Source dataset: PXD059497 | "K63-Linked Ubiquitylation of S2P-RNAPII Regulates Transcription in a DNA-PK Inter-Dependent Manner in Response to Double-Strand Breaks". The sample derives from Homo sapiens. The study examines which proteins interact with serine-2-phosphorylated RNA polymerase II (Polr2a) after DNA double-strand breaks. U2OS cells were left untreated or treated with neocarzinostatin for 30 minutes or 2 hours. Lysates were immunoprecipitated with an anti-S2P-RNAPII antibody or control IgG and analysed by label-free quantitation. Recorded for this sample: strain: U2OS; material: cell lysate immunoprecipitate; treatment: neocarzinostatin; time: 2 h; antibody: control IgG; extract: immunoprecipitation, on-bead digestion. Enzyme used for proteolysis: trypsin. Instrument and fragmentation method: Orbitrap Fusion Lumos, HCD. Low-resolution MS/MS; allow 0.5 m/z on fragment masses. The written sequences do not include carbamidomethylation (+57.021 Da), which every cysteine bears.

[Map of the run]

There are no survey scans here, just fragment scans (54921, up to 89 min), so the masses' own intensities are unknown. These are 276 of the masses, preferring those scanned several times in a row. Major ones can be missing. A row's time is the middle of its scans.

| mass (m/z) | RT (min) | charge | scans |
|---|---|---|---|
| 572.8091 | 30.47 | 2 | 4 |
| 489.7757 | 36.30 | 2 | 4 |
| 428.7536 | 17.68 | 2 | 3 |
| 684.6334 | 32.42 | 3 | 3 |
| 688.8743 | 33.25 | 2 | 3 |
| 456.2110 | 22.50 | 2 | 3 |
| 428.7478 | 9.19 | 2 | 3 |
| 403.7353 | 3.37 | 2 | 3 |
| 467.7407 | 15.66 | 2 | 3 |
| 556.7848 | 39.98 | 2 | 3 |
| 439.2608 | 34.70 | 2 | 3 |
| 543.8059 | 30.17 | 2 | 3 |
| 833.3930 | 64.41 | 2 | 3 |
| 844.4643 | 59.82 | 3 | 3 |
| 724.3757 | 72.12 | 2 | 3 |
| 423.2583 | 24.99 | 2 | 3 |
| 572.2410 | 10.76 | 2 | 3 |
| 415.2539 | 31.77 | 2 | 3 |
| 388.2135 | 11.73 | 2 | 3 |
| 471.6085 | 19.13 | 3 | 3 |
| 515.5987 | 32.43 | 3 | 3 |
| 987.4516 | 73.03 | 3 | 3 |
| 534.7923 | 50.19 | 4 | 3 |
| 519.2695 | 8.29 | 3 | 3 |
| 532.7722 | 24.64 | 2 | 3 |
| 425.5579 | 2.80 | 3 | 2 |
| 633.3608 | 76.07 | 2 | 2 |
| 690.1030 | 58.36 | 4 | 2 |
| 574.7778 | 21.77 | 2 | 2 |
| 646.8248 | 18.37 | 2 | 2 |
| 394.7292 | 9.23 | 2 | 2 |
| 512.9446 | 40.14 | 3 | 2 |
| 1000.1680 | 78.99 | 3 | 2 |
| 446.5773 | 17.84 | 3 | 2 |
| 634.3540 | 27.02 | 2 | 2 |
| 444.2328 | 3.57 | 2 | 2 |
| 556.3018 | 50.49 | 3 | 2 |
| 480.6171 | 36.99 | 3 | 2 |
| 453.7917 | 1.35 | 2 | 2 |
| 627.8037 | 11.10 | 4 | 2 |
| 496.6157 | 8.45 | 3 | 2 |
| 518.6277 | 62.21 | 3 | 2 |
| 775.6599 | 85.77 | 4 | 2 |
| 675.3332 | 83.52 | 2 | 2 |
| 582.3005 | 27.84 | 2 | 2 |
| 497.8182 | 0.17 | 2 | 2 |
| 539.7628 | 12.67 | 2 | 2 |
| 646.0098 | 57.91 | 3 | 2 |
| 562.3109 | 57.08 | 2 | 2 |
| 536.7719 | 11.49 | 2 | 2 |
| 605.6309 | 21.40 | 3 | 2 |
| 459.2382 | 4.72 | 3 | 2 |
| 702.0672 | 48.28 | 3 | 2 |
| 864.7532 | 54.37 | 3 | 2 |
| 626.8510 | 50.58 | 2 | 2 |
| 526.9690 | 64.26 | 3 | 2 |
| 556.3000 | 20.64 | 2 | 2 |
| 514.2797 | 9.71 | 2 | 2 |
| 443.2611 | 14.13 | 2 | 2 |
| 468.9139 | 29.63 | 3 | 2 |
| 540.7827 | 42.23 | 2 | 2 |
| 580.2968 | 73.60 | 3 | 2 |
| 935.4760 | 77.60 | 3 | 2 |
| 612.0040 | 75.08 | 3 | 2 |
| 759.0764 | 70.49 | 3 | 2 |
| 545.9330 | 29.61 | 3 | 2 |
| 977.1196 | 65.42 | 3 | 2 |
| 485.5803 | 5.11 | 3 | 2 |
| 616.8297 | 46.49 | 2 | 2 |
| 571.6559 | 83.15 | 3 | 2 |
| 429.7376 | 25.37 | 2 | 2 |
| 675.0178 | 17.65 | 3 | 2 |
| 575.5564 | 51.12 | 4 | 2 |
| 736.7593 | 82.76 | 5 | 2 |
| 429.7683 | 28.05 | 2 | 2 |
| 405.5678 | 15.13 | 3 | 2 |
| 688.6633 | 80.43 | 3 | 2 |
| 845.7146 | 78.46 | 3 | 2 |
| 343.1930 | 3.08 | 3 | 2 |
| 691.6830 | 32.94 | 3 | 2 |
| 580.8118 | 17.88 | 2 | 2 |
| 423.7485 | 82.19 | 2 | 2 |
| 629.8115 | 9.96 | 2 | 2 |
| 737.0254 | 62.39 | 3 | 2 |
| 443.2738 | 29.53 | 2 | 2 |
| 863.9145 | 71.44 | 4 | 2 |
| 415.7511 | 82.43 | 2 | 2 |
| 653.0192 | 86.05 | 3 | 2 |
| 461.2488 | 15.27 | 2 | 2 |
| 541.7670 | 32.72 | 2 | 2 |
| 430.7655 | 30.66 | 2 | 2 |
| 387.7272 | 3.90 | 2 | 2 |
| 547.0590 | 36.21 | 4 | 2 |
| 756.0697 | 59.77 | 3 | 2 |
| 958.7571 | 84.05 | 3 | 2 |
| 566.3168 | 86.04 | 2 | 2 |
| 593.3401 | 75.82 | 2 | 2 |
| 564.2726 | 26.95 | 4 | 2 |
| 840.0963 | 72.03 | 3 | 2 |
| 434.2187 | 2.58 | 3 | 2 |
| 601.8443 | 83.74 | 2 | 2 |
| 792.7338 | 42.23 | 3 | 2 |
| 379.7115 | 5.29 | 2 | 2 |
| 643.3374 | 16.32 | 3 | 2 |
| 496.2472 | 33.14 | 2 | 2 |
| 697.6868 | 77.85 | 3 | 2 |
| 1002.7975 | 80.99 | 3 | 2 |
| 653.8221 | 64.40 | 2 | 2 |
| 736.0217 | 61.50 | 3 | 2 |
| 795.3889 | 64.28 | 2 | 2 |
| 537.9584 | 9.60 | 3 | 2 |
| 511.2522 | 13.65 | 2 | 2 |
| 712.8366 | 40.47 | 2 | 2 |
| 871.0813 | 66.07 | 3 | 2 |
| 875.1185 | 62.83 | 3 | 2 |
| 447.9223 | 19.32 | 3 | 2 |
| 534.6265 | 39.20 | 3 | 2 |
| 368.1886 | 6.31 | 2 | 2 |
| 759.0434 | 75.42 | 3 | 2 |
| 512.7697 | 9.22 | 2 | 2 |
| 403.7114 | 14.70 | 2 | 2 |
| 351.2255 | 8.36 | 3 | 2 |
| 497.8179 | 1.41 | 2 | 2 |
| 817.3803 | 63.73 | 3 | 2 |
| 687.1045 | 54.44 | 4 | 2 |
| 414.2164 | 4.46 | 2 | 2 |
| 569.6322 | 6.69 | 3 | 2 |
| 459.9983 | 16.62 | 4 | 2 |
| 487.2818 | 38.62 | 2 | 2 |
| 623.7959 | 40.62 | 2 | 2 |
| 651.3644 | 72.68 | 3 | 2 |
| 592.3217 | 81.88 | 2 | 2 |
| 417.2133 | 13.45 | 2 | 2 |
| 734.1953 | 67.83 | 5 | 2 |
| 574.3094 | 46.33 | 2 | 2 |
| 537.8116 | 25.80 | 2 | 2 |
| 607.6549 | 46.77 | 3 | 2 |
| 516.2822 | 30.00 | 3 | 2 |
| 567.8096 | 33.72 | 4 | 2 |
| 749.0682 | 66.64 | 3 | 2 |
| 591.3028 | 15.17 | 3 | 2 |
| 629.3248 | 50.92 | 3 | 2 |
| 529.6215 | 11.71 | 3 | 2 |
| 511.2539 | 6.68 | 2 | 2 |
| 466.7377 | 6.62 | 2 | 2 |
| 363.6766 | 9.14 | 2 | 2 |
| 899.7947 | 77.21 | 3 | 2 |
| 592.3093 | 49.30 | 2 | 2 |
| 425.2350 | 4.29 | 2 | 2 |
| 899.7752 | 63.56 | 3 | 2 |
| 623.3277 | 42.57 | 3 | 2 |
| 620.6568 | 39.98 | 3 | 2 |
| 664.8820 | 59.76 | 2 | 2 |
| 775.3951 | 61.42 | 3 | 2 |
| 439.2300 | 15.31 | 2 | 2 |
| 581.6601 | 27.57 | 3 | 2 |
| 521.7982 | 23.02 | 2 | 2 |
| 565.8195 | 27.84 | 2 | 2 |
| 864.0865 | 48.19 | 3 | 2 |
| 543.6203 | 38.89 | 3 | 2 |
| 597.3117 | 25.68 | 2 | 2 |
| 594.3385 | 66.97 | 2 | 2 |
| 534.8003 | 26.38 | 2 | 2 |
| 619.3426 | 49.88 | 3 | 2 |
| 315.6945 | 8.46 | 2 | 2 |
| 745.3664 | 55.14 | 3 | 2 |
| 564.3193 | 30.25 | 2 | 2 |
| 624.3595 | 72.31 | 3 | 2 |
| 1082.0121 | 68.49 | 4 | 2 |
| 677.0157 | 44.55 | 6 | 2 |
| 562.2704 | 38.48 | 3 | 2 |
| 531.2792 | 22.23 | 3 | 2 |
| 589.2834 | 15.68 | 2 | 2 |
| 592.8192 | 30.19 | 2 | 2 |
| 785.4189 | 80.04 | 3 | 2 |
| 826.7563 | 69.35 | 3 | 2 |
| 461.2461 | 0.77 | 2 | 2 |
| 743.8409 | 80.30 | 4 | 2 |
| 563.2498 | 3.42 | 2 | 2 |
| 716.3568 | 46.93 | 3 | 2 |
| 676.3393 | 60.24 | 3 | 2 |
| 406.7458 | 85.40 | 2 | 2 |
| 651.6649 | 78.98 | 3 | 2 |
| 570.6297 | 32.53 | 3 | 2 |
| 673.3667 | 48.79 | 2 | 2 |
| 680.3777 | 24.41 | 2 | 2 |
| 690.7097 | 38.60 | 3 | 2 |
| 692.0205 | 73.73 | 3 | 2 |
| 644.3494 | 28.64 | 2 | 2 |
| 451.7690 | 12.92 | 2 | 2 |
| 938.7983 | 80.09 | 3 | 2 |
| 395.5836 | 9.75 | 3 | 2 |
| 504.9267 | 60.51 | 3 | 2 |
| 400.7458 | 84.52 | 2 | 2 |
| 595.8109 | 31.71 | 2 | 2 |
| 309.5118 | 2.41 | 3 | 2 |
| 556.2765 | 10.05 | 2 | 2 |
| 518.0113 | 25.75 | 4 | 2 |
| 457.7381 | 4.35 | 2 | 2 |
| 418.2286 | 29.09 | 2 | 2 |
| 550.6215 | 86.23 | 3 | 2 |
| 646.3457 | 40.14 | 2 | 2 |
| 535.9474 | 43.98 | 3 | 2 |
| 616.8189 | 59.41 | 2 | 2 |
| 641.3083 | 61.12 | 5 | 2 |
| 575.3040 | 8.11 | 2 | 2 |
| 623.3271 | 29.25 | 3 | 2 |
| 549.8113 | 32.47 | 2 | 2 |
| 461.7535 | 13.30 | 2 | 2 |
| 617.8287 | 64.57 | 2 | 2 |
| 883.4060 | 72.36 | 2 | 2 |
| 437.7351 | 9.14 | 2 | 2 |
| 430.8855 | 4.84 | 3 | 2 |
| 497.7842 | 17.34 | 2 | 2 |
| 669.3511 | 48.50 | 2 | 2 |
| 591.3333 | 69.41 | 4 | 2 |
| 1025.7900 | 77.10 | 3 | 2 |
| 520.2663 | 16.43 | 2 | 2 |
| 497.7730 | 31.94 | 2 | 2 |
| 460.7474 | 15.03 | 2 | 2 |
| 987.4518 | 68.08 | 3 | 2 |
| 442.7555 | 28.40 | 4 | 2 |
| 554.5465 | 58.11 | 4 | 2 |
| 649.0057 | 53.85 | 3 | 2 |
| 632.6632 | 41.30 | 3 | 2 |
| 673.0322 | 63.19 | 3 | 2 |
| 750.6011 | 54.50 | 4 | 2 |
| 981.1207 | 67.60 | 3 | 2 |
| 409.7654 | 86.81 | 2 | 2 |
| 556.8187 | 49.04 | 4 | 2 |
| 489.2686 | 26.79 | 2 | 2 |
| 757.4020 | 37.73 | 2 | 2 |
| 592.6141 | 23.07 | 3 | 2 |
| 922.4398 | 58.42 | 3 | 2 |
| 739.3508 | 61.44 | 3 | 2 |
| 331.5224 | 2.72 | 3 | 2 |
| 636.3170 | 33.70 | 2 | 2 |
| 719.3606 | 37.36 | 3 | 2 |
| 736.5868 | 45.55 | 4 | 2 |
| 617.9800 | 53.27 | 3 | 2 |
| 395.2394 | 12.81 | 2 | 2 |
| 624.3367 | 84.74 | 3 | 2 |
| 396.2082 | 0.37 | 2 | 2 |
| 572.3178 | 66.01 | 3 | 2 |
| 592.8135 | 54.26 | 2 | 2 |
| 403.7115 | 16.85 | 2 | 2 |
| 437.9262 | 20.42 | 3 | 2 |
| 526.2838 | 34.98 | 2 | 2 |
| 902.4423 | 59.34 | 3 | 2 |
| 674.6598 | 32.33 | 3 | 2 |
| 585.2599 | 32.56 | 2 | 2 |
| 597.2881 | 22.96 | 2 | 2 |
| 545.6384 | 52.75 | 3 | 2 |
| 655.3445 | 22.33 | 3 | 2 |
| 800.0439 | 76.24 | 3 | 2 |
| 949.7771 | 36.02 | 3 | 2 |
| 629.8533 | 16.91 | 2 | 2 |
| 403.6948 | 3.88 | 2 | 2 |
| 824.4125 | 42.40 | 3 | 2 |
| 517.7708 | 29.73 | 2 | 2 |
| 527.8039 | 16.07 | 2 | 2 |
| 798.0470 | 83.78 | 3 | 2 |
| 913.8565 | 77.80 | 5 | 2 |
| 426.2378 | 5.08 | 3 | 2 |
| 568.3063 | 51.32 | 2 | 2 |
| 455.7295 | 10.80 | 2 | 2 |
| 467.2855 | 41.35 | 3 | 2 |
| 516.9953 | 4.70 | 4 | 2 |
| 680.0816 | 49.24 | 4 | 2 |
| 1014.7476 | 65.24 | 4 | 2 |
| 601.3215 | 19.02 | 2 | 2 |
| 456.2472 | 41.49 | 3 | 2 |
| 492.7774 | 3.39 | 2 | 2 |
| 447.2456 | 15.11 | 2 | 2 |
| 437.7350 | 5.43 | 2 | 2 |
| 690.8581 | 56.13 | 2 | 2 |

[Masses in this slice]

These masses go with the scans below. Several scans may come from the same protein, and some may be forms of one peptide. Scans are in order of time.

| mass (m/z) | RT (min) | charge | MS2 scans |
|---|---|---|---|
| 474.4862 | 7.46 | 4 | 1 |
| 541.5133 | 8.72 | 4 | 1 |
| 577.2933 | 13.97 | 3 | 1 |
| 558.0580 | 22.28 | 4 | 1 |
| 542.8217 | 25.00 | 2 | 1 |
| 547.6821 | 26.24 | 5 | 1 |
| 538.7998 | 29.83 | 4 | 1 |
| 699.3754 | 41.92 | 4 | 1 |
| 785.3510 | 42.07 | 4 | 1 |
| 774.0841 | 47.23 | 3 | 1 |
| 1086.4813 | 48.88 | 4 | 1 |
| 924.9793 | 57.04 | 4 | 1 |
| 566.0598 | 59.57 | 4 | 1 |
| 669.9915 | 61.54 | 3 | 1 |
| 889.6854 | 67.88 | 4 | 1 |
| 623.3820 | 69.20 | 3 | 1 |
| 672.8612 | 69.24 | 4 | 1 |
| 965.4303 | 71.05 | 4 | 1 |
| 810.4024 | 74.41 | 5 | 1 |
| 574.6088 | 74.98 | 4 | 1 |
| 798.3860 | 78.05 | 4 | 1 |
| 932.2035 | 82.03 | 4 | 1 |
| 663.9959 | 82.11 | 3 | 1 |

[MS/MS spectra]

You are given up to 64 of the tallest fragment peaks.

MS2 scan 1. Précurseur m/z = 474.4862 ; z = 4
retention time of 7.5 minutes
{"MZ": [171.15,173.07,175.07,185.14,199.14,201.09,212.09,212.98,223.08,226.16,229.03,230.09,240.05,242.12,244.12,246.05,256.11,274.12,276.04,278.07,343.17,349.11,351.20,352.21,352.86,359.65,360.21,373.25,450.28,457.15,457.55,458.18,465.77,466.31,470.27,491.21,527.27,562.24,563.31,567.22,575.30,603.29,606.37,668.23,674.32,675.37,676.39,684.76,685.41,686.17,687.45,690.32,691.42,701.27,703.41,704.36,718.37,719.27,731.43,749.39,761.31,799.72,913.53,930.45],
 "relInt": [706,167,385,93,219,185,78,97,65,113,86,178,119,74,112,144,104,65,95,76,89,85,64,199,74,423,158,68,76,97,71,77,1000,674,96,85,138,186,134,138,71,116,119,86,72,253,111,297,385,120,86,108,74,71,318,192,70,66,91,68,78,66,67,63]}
Best candidate: VVVTKYCDPDSYHRR
Confidence: near certain, 99%
Lower-ranked matches: none
Protein: Splicing factor U2AF 65 kDa subunit (U2AF2, P26368)
Assigned peaks: y_1 at 175.07, y_5 at 718.37, y_5++ at 359.65, y_7 at 930.45, y_7++ at 465.77, y_9++ at 603.29, y_10++ at 684.76, b_2 at 199.14, b_5 at 527.27, b_6 at 690.32, y_3-H2O at 450.28, y_5-NH3 at 701.27, a_2 at 171.15, precursor-H2O++++ at 470.27

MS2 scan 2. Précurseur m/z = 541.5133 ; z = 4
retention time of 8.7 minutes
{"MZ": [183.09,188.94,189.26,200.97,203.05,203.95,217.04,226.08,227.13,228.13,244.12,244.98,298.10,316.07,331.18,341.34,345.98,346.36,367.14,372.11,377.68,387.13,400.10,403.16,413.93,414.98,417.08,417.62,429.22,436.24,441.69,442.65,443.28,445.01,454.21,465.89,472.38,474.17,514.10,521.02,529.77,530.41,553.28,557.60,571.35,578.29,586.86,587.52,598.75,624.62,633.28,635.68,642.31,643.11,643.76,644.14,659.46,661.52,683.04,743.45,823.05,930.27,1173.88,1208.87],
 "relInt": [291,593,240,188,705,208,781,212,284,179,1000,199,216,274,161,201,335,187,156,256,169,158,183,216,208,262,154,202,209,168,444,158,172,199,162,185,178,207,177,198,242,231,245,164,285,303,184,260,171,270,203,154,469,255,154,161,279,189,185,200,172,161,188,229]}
Best candidate: SEVSEEVTEN[+0.9840]GTEEAAKKPK
Confidence: very likely, 85%
Lower-ranked matches: none
Protein: DNA-directed RNA polymerase I subunit RPA43 (POLR1F, Q3B726)
Assigned peaks: y_2 at 244.12, y_3 at 372.11, y_5 at 571.35, y_6 at 642.31, y_10++ at 529.77, y_11++ at 587.52, b_2 at 217.04, b_3 at 316.07, b_4 at 403.16, y_2-H2O at 226.08, y_2-NH3 at 227.13, y_11-H2O++ at 578.29, b_3-H2O at 298.10, a_2 at 188.94, b_10++ or y_5-H2O at 553.28, y_6 13C at 643.11

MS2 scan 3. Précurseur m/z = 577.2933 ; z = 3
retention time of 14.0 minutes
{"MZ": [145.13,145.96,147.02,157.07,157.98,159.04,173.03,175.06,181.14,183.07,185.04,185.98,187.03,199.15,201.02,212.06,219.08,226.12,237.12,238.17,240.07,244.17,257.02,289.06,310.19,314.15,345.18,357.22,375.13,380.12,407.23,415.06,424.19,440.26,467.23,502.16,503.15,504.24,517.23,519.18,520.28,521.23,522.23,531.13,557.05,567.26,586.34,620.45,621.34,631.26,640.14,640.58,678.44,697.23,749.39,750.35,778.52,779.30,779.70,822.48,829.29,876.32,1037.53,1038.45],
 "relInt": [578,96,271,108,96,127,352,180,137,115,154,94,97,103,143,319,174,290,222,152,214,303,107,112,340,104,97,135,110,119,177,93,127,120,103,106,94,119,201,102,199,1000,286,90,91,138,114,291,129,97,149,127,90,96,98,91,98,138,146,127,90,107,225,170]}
Best candidate: ATYDKLCKEVPNYK at M+1
Confidence: near certain, 99%
Lower-ranked matches: none
Protein: Small ribosomal subunit protein eS25 (RPS25, P62851)
Assigned peaks: y_1 at 147.02, y_2 at 310.19, y_3 at 424.19, y_4 at 521.23, y_5 at 620.45, y_6 at 749.39, y_8 at 1037.53, y_8++ at 519.18, y_10++ at 640.14, b_2 at 173.03, y_3-NH3 at 407.23, y_4-NH3 at 504.24, a_2 at 145.13, y_4 13C at 522.23, y_5 13C at 621.34, y_8 13C at 1038.45

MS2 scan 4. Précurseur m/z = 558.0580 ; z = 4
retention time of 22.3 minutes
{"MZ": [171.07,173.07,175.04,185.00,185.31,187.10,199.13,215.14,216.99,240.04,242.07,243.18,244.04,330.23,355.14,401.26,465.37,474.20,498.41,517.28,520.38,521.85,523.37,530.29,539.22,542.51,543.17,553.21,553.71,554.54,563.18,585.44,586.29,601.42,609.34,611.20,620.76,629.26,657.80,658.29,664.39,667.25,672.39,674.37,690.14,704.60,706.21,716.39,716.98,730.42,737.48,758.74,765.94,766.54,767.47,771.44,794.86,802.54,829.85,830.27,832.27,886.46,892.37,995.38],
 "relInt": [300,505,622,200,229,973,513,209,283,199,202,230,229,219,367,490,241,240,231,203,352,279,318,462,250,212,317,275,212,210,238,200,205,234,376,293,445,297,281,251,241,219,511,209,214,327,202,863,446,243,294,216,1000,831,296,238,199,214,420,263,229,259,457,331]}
Best candidate: LKTDIKVVDRDSEEAEIIR
Confidence: near certain, 99%
Lower-ranked matches: none
Protein: Poly [ADP-ribose] polymerase 1 (PARP1, P09874)
Assigned peaks: y_1 at 175.04, y_3 at 401.26, y_4 at 530.29, y_5 at 601.42, y_6 at 730.42, y_10++ at 609.34, y_11++ at 667.25, y_12++ at 716.39, y_13++ at 765.94, y_14++ at 829.85, y_15++ at 886.46, y_18+++ at 706.21, b_2 at 242.07, b_5-H2O at 553.21

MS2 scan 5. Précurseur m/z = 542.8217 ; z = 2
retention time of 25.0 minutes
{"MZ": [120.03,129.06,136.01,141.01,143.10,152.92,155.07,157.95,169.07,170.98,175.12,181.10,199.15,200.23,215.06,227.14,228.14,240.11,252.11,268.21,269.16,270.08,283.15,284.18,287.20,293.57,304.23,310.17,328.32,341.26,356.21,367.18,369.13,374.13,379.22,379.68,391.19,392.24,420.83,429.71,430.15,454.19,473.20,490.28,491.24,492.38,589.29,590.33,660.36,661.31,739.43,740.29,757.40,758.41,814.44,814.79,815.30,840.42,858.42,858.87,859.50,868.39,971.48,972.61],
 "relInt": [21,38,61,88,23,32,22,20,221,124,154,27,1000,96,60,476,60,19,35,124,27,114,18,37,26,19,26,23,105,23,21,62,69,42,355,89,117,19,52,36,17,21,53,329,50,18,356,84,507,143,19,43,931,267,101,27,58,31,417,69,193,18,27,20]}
Best candidate: LITPAVVSER
Confidence: near certain, 99%
Lower-ranked matches: none
Protein: Small ribosomal subunit protein eS25 (RPS25, P62851)
Assigned peaks: y_1 at 175.12, y_2 at 304.23, y_3 at 391.19, y_4 at 490.28, y_5 at 589.29, y_6 at 660.36, y_7 at 757.40, y_7++ at 379.22, y_8 at 858.42, y_8++ at 429.71, y_9 at 971.48, b_2 at 227.14, b_3 at 328.32, y_2-NH3 at 287.20, y_3-NH3 at 374.13, y_4-NH3 at 473.20, y_7-H2O at 739.43, y_7-NH3 at 740.29, y_8-H2O at 840.42, b_3-H2O at 310.17, a_2 at 199.15, y_3 13C at 392.24, y_4 13C at 491.24, y_5 13C at 590.33, y_6 13C at 661.31, y_7 13C at 758.41, y_9 13C at 972.61

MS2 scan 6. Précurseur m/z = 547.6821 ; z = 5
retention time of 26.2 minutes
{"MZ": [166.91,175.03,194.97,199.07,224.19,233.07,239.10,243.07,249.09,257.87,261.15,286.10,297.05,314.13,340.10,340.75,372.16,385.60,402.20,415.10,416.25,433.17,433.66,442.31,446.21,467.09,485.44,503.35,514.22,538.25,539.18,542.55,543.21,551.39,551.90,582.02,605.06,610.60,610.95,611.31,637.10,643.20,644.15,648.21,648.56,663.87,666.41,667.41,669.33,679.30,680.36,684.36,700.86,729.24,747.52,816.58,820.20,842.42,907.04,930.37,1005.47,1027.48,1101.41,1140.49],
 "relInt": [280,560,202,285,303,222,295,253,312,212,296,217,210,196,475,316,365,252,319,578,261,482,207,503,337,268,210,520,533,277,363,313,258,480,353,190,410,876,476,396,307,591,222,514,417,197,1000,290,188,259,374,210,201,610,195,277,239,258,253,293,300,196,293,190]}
Best candidate: GHHTVFLLSEGRDIAPSNHYSLQR
Confidence: near certain, 99%
Lower-ranked matches: none
Protein: 2-hydroxyacylsphingosine 1-beta-galactosyltransferase (UGT8, Q16880)
Assigned peaks: y_1 at 175.03, y_4 at 503.35, y_5 at 666.41, y_6++ at 402.20, y_9 at 1101.41, y_9++ at 551.39, y_12++ at 700.86, y_15+++ at 582.02, y_16+++ at 610.95, y_17+++ at 648.56, b_2 at 194.97, b_4 at 433.17, b_6 at 679.30, b_6++ at 340.10, y_2-NH3 at 286.10, b_3-H2O at 314.13, b_3++ or a_2 at 166.91, y_5 13C at 667.41

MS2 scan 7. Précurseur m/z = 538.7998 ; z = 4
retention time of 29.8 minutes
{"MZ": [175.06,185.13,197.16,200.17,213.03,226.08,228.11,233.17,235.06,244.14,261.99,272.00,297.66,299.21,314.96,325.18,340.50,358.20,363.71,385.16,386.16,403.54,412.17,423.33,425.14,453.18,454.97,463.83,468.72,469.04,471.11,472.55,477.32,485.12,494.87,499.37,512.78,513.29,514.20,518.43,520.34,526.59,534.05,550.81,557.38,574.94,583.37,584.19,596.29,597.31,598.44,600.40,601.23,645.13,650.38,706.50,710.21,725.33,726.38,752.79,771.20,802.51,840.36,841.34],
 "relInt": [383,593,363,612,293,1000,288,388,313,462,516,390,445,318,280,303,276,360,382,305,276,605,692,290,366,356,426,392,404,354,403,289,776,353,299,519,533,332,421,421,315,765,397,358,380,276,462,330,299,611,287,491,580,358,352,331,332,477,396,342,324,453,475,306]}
Best candidate: VRDKLNNLVLFDKATYDK
Confidence: near certain, 99%
Lower-ranked matches: none
Protein: Small ribosomal subunit protein eS25 (RPS25, P62851)
Assigned peaks: y_2 at 261.99, y_3 at 425.14, y_3++ at 213.03, y_5 at 597.31, y_6 at 725.33, y_9++ at 550.81, y_10++ at 600.40, y_13++ at 771.20, b_4 at 499.37, b_10++ at 583.37, a_2 at 228.11, y_7 or b_7 at 840.36, y_5 13C at 598.44

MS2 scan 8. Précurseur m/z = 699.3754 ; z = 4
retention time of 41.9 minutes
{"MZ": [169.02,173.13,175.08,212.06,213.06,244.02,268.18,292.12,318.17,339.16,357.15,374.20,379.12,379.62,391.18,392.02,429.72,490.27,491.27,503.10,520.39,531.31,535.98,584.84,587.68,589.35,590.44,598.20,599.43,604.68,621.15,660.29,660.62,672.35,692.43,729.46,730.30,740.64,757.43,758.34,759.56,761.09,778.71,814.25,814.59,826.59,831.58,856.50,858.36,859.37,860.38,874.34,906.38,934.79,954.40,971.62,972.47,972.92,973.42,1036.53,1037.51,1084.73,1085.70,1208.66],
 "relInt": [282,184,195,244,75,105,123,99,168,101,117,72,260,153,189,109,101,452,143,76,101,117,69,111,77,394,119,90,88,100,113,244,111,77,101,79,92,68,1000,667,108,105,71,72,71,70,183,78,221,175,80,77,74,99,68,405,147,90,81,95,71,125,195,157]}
Relative to scan 5, the neutral mass is about 1709.84 Da heavier. Recurring here: scan 5's y_3, y_4, y_5, y_6, y_7, y_8, y_8++ and y_9.
Best candidate: ATYDKLCKEVPNYKLITPAVVSER
Confidence: near certain, 99%
Lower-ranked matches: none
Protein: Small ribosomal subunit protein eS25 (RPS25, P62851)
Assigned peaks: y_1 at 175.08, y_3 at 391.18, y_4 at 490.27, y_5 at 589.35, y_6 at 660.29, y_7 at 757.43, y_8 at 858.36, y_8++ at 429.72, y_9 at 971.62, y_10 at 1084.73, b_2 at 173.13, b_6 at 692.43, b_10 at 1208.66, y_3-NH3 at 374.20, b_3-H2O at 318.17, y_4 13C at 491.27, y_5 13C at 590.44, y_9 13C at 972.47

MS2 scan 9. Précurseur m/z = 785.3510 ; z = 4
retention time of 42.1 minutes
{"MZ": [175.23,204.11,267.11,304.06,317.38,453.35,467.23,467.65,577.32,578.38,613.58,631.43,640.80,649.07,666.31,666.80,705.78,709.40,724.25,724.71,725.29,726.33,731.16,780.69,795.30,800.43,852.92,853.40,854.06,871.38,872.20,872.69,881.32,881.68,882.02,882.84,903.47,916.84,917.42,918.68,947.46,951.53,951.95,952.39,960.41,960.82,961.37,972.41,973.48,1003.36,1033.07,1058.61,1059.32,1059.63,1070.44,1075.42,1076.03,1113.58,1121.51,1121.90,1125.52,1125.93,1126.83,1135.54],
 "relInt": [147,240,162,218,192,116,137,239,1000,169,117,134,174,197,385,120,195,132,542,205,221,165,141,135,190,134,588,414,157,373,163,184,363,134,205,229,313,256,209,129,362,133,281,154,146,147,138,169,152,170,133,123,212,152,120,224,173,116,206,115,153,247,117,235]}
Best candidate: LRRPSPPEPWDEEDGASCSTFFGSEER
Confidence: near certain, 99%
Lower-ranked matches: none
Protein: PHD and RING finger domain-containing protein 1 (PHRF1, Q9P1Y6)
Assigned peaks: y_1 at 175.23, y_2 at 304.06, y_5 at 577.32, y_6 at 724.25, y_7 at 871.38, y_8 at 972.41, y_9 at 1059.32, b_8++ at 467.23, b_11++ at 666.31, b_12++ at 731.16, b_13++ at 795.30, b_14++ at 852.92, b_15++ at 881.32, b_16++ at 916.84, b_17++ at 960.41, y_5 13C at 578.38, y_7 13C at 872.20

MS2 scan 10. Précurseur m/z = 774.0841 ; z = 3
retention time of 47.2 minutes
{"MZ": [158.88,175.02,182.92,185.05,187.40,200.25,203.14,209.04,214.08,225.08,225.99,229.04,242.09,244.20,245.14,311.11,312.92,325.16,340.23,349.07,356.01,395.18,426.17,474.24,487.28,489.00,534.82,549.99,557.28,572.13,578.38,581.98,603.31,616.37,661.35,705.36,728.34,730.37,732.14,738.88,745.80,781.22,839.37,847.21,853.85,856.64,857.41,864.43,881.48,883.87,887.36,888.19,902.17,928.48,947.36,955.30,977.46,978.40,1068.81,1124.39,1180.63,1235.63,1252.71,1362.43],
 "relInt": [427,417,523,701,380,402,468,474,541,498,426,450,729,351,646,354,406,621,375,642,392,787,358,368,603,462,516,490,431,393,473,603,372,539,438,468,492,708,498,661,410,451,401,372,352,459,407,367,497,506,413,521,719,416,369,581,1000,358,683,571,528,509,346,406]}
Best candidate: unidentified

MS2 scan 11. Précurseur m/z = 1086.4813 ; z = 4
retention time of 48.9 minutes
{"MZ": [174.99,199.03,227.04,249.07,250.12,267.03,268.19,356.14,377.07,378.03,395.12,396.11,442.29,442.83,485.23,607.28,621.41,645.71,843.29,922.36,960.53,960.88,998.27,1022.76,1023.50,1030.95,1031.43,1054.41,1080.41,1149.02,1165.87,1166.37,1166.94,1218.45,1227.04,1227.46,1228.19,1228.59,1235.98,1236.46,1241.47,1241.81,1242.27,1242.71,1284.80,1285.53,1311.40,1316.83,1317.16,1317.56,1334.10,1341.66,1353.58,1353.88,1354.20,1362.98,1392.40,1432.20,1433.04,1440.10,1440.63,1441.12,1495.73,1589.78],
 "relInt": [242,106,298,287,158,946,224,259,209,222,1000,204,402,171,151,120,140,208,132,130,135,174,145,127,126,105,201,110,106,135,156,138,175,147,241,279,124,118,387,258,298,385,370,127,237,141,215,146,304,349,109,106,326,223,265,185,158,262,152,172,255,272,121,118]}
Best candidate: EHQPEPEEETEQPTLDYNDQIEREDYEDFEYIRR at M+1
Confidence: very likely, 85%
Lower-ranked matches: none
Protein: Adipocyte enhancer-binding protein 1 (AEBP1, Q8IUX7)
Assigned peaks: y_1 at 174.99, y_4 at 607.28, y_6++ at 442.29, y_7 at 998.27, y_9++ at 645.71, y_15++ at 1030.95, y_18++ at 1227.46, y_19++ at 1284.80, y_22++ at 1440.63, y_22+++ at 960.53, y_27+++ at 1165.87, y_29+++ at 1241.47, y_31+++ at 1316.83, b_2 at 267.03, b_3 at 395.12, b_2-H2O at 249.07, b_3-H2O at 377.07, b_3-NH3 at 378.03, b_11-H2O or b_22-H2O++ at 1317.56, b_3 13C at 396.11

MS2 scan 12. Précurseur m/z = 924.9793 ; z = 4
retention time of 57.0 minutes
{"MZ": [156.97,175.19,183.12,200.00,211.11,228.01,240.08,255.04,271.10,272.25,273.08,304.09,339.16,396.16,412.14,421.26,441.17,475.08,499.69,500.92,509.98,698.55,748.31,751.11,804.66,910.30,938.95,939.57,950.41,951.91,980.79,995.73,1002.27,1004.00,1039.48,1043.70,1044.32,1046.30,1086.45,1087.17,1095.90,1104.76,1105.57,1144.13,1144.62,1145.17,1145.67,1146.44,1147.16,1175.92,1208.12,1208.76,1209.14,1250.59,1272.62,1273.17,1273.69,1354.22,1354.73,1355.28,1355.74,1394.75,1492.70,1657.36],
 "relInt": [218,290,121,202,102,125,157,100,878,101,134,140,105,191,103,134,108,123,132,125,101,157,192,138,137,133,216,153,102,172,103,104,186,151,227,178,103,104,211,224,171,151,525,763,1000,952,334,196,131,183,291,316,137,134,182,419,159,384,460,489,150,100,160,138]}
Best candidate: GVNIGGAGSYIYEKPLAEGPQ[+0.9840]VTGPIEVPAARAEER
Confidence: likely, 70%
Lower-ranked matches: GVNIGGAGSYIYEKPLAEGPQVTGPIEVPAARAEER at M+1, long shot, 15%
The extra dalton could be deamidation or an isotope peak.
Protein: Cysteine-rich protein 2 (CRIP2, P52943)
Assigned peaks, assuming the first: y_1 at 175.19, y_2 at 304.09, y_13 at 1394.75, y_14++ at 748.31, y_19++ at 1004.00, y_20++ at 1039.48, y_21++ at 1095.90, y_22++ at 1144.62, y_23++ at 1208.76, y_24++ at 1273.17, y_25++ at 1354.73, y_27++ at 1492.70, y_31+++ at 1086.45, y_32++ at 1657.36, y_32+++ at 1105.57, b_2 at 156.97, b_3 at 271.10, b_5 at 441.17, b_18++ at 910.30, b_19++ at 938.95, y_21-H2O++ at 1087.17, y_27+++ or y_19-NH3++ at 995.73

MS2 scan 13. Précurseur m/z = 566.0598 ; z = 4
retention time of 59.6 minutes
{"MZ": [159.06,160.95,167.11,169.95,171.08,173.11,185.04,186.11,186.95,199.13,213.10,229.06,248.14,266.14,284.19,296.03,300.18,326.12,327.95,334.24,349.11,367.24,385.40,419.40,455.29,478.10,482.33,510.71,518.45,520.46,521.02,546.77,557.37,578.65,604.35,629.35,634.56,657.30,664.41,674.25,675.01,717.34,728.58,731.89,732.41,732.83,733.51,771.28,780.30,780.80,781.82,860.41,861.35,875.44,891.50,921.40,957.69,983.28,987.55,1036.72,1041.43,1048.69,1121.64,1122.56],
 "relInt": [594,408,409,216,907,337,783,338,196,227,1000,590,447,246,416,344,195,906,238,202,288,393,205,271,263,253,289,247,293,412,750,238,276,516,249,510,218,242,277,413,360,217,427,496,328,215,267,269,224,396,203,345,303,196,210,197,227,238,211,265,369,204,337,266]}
Best candidate: STEPSVTPDLLNFKKGWLTK
Confidence: near certain, 99%
Lower-ranked matches: none
Protein: Myosin phosphatase Rho-interacting protein (MPRIP, Q6WCQ1)
Assigned peaks: y_2 at 248.14, y_5 at 604.35, y_6 at 732.41, y_7 at 860.41, y_9 at 1121.64, y_12++ at 731.89, y_13++ at 780.80, y_13+++ at 521.02, b_17+++ at 634.56, b_2-H2O at 171.08, b_3-H2O at 300.18, a_2 at 160.95, W immonium at 159.06, y_9 13C at 1122.56

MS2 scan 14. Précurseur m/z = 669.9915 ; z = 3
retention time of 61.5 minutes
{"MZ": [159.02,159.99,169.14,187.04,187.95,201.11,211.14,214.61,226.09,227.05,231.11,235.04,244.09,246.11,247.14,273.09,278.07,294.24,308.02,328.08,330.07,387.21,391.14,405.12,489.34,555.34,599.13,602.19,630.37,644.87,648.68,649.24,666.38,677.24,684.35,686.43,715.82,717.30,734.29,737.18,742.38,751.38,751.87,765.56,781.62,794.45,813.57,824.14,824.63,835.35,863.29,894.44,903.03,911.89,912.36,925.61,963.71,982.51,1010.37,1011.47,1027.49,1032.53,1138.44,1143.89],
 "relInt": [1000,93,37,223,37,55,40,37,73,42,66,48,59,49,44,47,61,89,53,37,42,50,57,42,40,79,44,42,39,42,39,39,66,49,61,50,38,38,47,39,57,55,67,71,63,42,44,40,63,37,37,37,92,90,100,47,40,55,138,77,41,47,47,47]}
Best candidate: SVEFDREFWKENFFK
Confidence: near certain, 99%
Lower-ranked matches: none
Protein: Ankyrin repeat domain-containing protein 12 (ANKRD12, Q6UB98)
Assigned peaks: y_2 at 294.24, y_4 at 555.34, y_5 at 684.35, y_13++ at 911.89, b_2 at 187.04, b_6 at 734.29, b_8 at 1010.37, y_5-H2O at 666.38, y_6-H2O at 794.45, b_2-H2O at 169.14, b_6-NH3 at 717.30, W immonium at 159.02, b_8 13C at 1011.47

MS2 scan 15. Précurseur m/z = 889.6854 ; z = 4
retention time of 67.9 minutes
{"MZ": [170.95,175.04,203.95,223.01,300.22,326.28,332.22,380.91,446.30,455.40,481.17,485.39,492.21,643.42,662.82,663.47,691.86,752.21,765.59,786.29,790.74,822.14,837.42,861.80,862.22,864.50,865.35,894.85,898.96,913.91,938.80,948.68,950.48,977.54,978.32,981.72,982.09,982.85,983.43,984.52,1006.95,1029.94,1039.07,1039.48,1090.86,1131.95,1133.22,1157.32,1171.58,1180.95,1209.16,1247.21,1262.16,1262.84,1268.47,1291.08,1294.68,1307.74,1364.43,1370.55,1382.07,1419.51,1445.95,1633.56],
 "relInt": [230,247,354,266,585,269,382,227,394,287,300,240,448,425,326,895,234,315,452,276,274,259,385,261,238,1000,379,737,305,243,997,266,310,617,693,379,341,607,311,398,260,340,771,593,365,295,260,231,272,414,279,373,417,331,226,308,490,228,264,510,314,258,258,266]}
Best candidate: SYSRPSSVISDDSVLSSDSFDLLDLQENRPAR
Confidence: very likely, 90%
Lower-ranked matches: none
Protein: NUAK family SNF1-like kinase 1 (NUAK1, O60285)
Assigned peaks: y_1 at 175.04, y_8 at 983.43, y_16++ at 938.80, y_17++ at 982.09, y_20++ at 1131.95, y_31+++ at 1157.32, b_7 at 765.59, b_8 at 864.50, b_9 at 977.54, b_12 at 1294.68, y_3-NH3 at 326.28, y_11-NH3 at 1307.74, a_2 at 223.01, b_8 13C at 865.35

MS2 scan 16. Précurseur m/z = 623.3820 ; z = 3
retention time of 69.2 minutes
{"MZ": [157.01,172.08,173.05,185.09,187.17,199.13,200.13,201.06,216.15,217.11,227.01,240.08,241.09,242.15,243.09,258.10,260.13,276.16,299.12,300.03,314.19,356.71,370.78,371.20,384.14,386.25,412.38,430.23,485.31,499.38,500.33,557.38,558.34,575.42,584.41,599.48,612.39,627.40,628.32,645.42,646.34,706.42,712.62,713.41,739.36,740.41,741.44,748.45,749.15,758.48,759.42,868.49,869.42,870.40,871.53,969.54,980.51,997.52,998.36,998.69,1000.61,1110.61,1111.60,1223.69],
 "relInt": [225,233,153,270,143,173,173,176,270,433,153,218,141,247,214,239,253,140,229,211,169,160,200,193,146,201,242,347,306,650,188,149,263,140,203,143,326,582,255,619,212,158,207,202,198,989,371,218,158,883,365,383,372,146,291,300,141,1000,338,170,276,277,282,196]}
Best candidate: GSLARAALQELLSKGLIK
Confidence: near certain, 99%
Lower-ranked matches: none
Protein: Small ribosomal subunit protein eS25 (RPS25, P62851)
Assigned peaks: y_2 at 260.13, y_3++ at 187.17, y_4 at 430.23, y_5 at 558.34, y_6 at 645.42, y_7 at 758.48, y_8 at 871.53, y_9 at 1000.61, b_3 at 258.10, b_5 at 485.31, b_7 at 627.40, b_7++ at 314.19, b_8 at 740.41, b_9 at 868.49, b_10 at 997.52, b_10++ at 499.38, b_11 at 1110.61, b_12 at 1223.69, b_12++ at 612.39, b_15++ at 748.45, y_2-H2O at 242.15, y_10-NH3 at 1111.60, b_3-H2O at 240.08, b_10-NH3 at 980.51, b_15-H2O++ at 739.36, b_7 13C at 628.32, y_6 13C at 646.34, b_8 13C at 741.44, y_7 13C at 759.42, b_10 13C at 998.36

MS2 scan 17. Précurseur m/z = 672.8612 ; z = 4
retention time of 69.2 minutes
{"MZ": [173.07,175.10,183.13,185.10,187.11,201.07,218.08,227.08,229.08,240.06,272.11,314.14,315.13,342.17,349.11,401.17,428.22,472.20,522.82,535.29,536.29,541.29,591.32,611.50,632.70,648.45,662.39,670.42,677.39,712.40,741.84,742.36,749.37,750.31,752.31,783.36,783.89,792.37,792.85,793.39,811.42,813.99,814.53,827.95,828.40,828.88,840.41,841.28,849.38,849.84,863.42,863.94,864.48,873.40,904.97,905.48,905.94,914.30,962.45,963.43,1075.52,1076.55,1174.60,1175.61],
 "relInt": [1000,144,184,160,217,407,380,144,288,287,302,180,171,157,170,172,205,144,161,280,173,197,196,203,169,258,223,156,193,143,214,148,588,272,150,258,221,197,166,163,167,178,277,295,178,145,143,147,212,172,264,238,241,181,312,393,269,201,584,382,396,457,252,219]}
Best candidate: LREEKDRLLAEETAATISAIEAMK
Confidence: very likely, 90%
Lower-ranked matches: none
Protein: Myosin phosphatase Rho-interacting protein (MPRIP, Q6WCQ1)
Assigned peaks: y_3 at 349.11, y_3++ at 175.10, y_5 at 591.32, y_6 at 662.39, y_7 at 749.37, b_11++ at 677.39, b_12++ at 741.84, b_13++ at 792.37, b_14++ at 827.95, b_15++ at 863.42, b_16++ at 914.30, b_16-H2O++ at 904.97, y_7 13C at 750.31

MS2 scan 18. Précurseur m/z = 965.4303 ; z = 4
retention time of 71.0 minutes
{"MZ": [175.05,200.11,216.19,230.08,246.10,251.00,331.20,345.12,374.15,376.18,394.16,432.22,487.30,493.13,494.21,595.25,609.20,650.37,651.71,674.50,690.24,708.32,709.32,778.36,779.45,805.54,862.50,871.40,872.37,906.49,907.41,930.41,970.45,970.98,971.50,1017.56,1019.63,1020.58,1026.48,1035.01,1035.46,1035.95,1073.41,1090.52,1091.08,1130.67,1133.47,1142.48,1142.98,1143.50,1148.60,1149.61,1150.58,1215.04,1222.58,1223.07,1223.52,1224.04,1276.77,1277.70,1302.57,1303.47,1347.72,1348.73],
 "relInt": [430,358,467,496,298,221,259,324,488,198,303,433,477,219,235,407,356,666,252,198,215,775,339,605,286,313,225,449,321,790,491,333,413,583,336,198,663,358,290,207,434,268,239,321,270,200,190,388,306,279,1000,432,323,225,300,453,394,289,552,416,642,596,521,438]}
Best candidate: SKDYDVYSDNDICSQESEDNFAKELQQYIQAR
Confidence: near certain, 99%
Lower-ranked matches: none
Protein: Zinc finger CCCH domain-containing protein 8 (ZC3H8, Q8N5P1)
Assigned peaks: y_1 at 175.05, y_2 at 246.10, y_3 at 374.15, y_4 at 487.30, y_5 at 650.37, y_6 at 778.36, y_7 at 906.49, y_8 at 1019.63, y_9 at 1148.60, y_10 at 1276.77, y_11 at 1347.72, y_11++ at 674.50, y_14++ at 862.50, y_16++ at 970.98, y_17++ at 1035.46, y_19++ at 1142.48, y_20++ at 1222.58, b_2 at 216.19, b_3 at 331.20, b_4 at 494.21, b_5 at 609.20, b_6 at 708.32, b_7 at 871.40, b_9 at 1073.41, b_11 at 1302.57, b_11++ at 651.71, y_9-H2O at 1130.67, y_19-H2O++ at 1133.47, b_6-H2O or y_17+++ at 690.24, y_17-NH3++ or y_17-H2O++ at 1026.48, b_6 13C at 709.32, y_6 13C at 779.45, b_7 13C at 872.37, y_7 13C at 907.41, y_8 13C at 1020.58, y_9 13C at 1149.61, y_10 13C at 1277.70, b_11 13C at 1303.47, y_11 13C at 1348.73

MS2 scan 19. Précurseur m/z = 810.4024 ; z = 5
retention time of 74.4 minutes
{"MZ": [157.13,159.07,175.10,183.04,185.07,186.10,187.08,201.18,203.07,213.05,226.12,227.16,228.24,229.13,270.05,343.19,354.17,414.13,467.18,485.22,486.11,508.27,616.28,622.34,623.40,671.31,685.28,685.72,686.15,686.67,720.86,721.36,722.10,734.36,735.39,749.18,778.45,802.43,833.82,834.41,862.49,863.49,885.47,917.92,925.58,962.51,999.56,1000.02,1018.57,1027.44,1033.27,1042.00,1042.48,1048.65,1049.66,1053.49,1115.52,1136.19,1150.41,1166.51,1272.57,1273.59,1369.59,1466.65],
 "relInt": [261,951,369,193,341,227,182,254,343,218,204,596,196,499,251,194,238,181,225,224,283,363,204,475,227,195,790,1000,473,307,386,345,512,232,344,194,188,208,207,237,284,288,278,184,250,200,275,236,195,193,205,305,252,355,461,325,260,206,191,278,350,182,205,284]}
Best candidate: ESHLLNDEDLTQAKPIYGGWLLLAPDGTDFDNPVHR at M+1
Confidence: likely, 75%
Lower-ranked matches: ESHLLNDEDLTQ[+0.9840]AKPIYGGWLLLAPDGTDFDNPVHR, long shot, 5%
Protein: Myosin phosphatase Rho-interacting protein (MPRIP, Q6WCQ1)
Assigned peaks, assuming the first: y_1 at 175.10, y_4 at 508.27, y_5 at 622.34, y_8 at 999.56, y_11 at 1272.57, y_12 at 1369.59, y_12++ at 685.28, y_13++ at 720.86, y_15++ at 833.82, b_3 at 354.17, b_4 at 467.18, b_9 at 1053.49, b_10 at 1166.51, b_13 at 1466.65, b_19++ at 1042.00, y_1-H2O at 157.13, W immonium at 159.07, y_5 13C at 623.40, y_11 13C at 1273.59

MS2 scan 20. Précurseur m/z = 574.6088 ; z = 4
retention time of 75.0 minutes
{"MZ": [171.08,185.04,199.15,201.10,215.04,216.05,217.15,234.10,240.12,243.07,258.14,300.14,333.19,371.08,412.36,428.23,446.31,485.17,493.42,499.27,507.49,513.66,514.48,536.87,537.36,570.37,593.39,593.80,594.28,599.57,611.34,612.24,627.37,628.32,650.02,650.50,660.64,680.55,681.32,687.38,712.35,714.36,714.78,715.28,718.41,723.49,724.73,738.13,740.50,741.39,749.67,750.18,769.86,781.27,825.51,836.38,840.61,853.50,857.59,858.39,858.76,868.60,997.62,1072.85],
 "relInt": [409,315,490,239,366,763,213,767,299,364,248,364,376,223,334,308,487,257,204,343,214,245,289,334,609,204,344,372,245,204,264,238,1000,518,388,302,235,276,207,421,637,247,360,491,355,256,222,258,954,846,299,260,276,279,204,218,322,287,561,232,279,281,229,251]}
Against scan 16, this peptide measures about 427.28 Da heavier. Recurring here: that scan's b_3, b_5, b_7, b_8, b_9 and b_10. Moved by the same mass: that scan's y_2 to 687.38 (y_6 here), y_4 to 857.59 (y_8 here), y_6 to 1072.85 (y_10 here).
Best candidate: GSLARAALQELLSKGLIKLVSK
Confidence: near certain, 99%
Lower-ranked matches: none
Protein: Small ribosomal subunit protein eS25 (RPS25, P62851)
Assigned peaks: y_2 at 234.10, y_3 at 333.19, y_4 at 446.31, y_6 at 687.38, y_8 at 857.59, y_10 at 1072.85, y_11++ at 593.80, y_12++ at 650.02, y_13++ at 714.78, b_3 at 258.14, b_5 at 485.17, b_5++ at 243.07, b_7 at 627.37, b_8 at 740.50, b_9 at 868.60, b_10 at 997.62, b_3-H2O at 240.12, b_8-NH3 at 723.49, b_10++ or b_15+++ at 499.27, precursor-H2O++++ at 570.37, b_7 13C at 628.32, y_8 13C at 858.39

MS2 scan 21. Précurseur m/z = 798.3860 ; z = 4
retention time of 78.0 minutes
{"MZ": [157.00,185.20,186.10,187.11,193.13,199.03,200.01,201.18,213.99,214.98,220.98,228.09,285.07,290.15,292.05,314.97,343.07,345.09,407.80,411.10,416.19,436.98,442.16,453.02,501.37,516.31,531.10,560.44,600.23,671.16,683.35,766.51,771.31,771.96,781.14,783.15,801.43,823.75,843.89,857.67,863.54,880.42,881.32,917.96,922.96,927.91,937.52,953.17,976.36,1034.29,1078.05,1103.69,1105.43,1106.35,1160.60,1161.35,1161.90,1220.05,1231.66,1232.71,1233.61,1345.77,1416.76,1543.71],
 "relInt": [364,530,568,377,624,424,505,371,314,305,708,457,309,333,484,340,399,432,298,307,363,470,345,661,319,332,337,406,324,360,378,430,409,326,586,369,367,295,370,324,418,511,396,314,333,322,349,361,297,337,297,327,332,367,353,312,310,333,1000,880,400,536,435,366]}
Best candidate: GYAFCEYVDINVTDQAIAGLNGMQLGDKK
Confidence: very likely, 90%
Lower-ranked matches: none
Protein: Splicing factor U2AF 65 kDa subunit (U2AF2, P26368)
Assigned peaks: y_5 at 560.44, y_10 at 1103.69, y_11 at 1160.60, y_12 at 1231.66, y_15 at 1543.71, y_17++ at 880.42, b_2 at 220.98, b_3 at 292.05, b_9 at 1105.43, a_2 at 193.13, y_12 13C at 1232.71

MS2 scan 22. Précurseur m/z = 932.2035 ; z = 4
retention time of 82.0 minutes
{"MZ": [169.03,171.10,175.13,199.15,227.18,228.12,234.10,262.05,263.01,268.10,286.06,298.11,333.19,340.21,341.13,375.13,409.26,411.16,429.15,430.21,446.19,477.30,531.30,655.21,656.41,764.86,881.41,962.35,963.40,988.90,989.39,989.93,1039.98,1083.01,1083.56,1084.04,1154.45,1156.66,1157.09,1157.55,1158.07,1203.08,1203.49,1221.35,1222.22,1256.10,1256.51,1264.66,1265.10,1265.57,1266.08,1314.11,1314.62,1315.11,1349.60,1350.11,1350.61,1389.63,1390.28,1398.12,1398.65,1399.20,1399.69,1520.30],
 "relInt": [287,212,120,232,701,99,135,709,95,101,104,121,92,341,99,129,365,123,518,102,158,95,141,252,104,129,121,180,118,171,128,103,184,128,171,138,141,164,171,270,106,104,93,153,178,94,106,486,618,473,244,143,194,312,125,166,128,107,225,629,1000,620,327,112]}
Best candidate: VVGELGDIYDDQGHIHLNIEADFVIFCPEPGQK at M+1
Confidence: toss-up, 45%
Lower-ranked matches: VVGELGDIYDDQGHIHLN[+0.9840]IEADFVIFCPEPGQK, long shot, 15%
The extra dalton could be deamidation or an isotope peak.
Protein: DNA-directed RNA polymerase I subunit RPA43 (POLR1F, Q3B726), if the peptide is right
Assigned peaks, assuming the first: y_4 at 429.15, y_6 at 655.21, y_8 at 962.35, y_17++ at 989.39, y_24++ at 1390.28, b_2 at 199.15, y_4-H2O at 411.16, a_2 at 171.10, y_10-NH3 or y_30+++ at 1157.55, y_4 13C at 430.21, y_6 13C at 656.41, y_8 13C at 963.40

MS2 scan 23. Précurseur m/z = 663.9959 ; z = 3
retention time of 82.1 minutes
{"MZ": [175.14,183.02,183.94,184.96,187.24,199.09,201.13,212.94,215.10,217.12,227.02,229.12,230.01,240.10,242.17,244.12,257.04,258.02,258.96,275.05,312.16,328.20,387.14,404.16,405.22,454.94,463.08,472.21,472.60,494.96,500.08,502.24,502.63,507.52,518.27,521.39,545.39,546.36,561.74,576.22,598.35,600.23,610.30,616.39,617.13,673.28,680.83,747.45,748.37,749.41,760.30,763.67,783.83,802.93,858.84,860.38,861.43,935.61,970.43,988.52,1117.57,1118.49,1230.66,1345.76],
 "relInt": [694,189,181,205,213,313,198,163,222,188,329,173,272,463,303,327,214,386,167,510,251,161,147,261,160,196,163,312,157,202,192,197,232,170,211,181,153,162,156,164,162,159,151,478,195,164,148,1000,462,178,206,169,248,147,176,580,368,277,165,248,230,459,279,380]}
Best candidate: CNELQDIEKIMAQIER
Confidence: near certain, 99%
Lower-ranked matches: none
Protein: SWI/SNF-related matrix-associated actin-dependent regulator of chromatin subfamily A member 5 (SMARCA5, O60264) (or a close relative)
Assigned peaks: y_1 at 175.14, y_4 at 545.39, y_5 at 616.39, y_6 at 747.45, y_7 at 860.38, y_8 at 988.52, y_8++ at 494.96, y_9 at 1117.57, y_10 at 1230.66, y_11 at 1345.76, y_11++ at 673.28, y_14++ at 858.84, b_2 at 275.05, b_3 at 404.16, b_6 at 760.30, y_5-H2O at 598.35, b_2-H2O at 257.04, b_2-NH3 at 258.02, b_3-NH3 at 387.14, b_4-NH3 at 500.08, y_6 13C at 748.37, y_7 13C at 861.43

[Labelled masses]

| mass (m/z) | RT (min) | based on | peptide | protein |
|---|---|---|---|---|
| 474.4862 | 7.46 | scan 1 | VVVTKYCDPDSYHRR | U2AF2 |
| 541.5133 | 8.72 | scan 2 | SEVSEEVTEN[+0.9840]GTEEAAKKPK | POLR1F |
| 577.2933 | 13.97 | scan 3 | ATYDKLCKEVPNYK at M+1 | RPS25 |
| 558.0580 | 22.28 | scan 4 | LKTDIKVVDRDSEEAEIIR | PARP1 |
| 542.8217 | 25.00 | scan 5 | LITPAVVSER | RPS25 |
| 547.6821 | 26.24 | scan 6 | GHHTVFLLSEGRDIAPSNHYSLQR | UGT8 |
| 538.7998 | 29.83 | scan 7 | VRDKLNNLVLFDKATYDK | RPS25 |
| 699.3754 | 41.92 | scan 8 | ATYDKLCKEVPNYKLITPAVVSER | RPS25 |
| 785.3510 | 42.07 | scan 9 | LRRPSPPEPWDEEDGASCSTFFGSEER | PHRF1 |
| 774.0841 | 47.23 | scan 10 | not assigned | - |
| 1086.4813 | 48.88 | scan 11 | EHQPEPEEETEQPTLDYNDQIEREDYEDFEYIRR at M+1 | AEBP1 |
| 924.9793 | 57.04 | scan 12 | GVNIGGAGSYIYEKPLAEGPQ[+0.9840]VTGPIEVPAARAEER (uncertain) | CRIP2 |
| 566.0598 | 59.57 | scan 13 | STEPSVTPDLLNFKKGWLTK | MPRIP |
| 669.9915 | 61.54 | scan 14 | SVEFDREFWKENFFK | ANKRD12 |
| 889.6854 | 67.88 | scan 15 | SYSRPSSVISDDSVLSSDSFDLLDLQENRPAR | NUAK1 |
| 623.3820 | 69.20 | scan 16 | GSLARAALQELLSKGLIK | RPS25 |
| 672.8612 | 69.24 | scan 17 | LREEKDRLLAEETAATISAIEAMK | MPRIP |
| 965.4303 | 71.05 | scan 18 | SKDYDVYSDNDICSQESEDNFAKELQQYIQAR | ZC3H8 |
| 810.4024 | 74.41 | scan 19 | ESHLLNDEDLTQAKPIYGGWLLLAPDGTDFDNPVHR at M+1 (modification uncertain) | MPRIP |
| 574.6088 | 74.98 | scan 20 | GSLARAALQELLSKGLIKLVSK | RPS25 |
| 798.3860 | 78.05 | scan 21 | GYAFCEYVDINVTDQAIAGLNGMQLGDKK | U2AF2 |
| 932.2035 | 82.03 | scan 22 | VVGELGDIYDDQGHIHLNIEADFVIFCPEPGQK at M+1 (only a guess) | POLR1F, if the peptide is right |
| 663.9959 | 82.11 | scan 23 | CNELQDIEKIMAQIER | SMARCA5 (or a close relative) |

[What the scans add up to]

- Scans 1 and 21: 2 peptides of Splicing factor U2AF 65 kDa subunit (U2AF2, P26368). These scans cover residues 301-329 and 458-472 of its 475 residues.
- Scans 3, 5, 7, 8, 16 and 20: 6 peptides of Small ribosomal subunit protein eS25 (RPS25, P62851). These scans cover residues 40-76 and 81-102 of its 125 residues.
- Scans 13, 17 and 19: 3 peptides of Myosin phosphatase Rho-interacting protein (MPRIP, Q6WCQ1). These scans cover residues 30-65, 377-396 and 753-776 of its 1025 residues.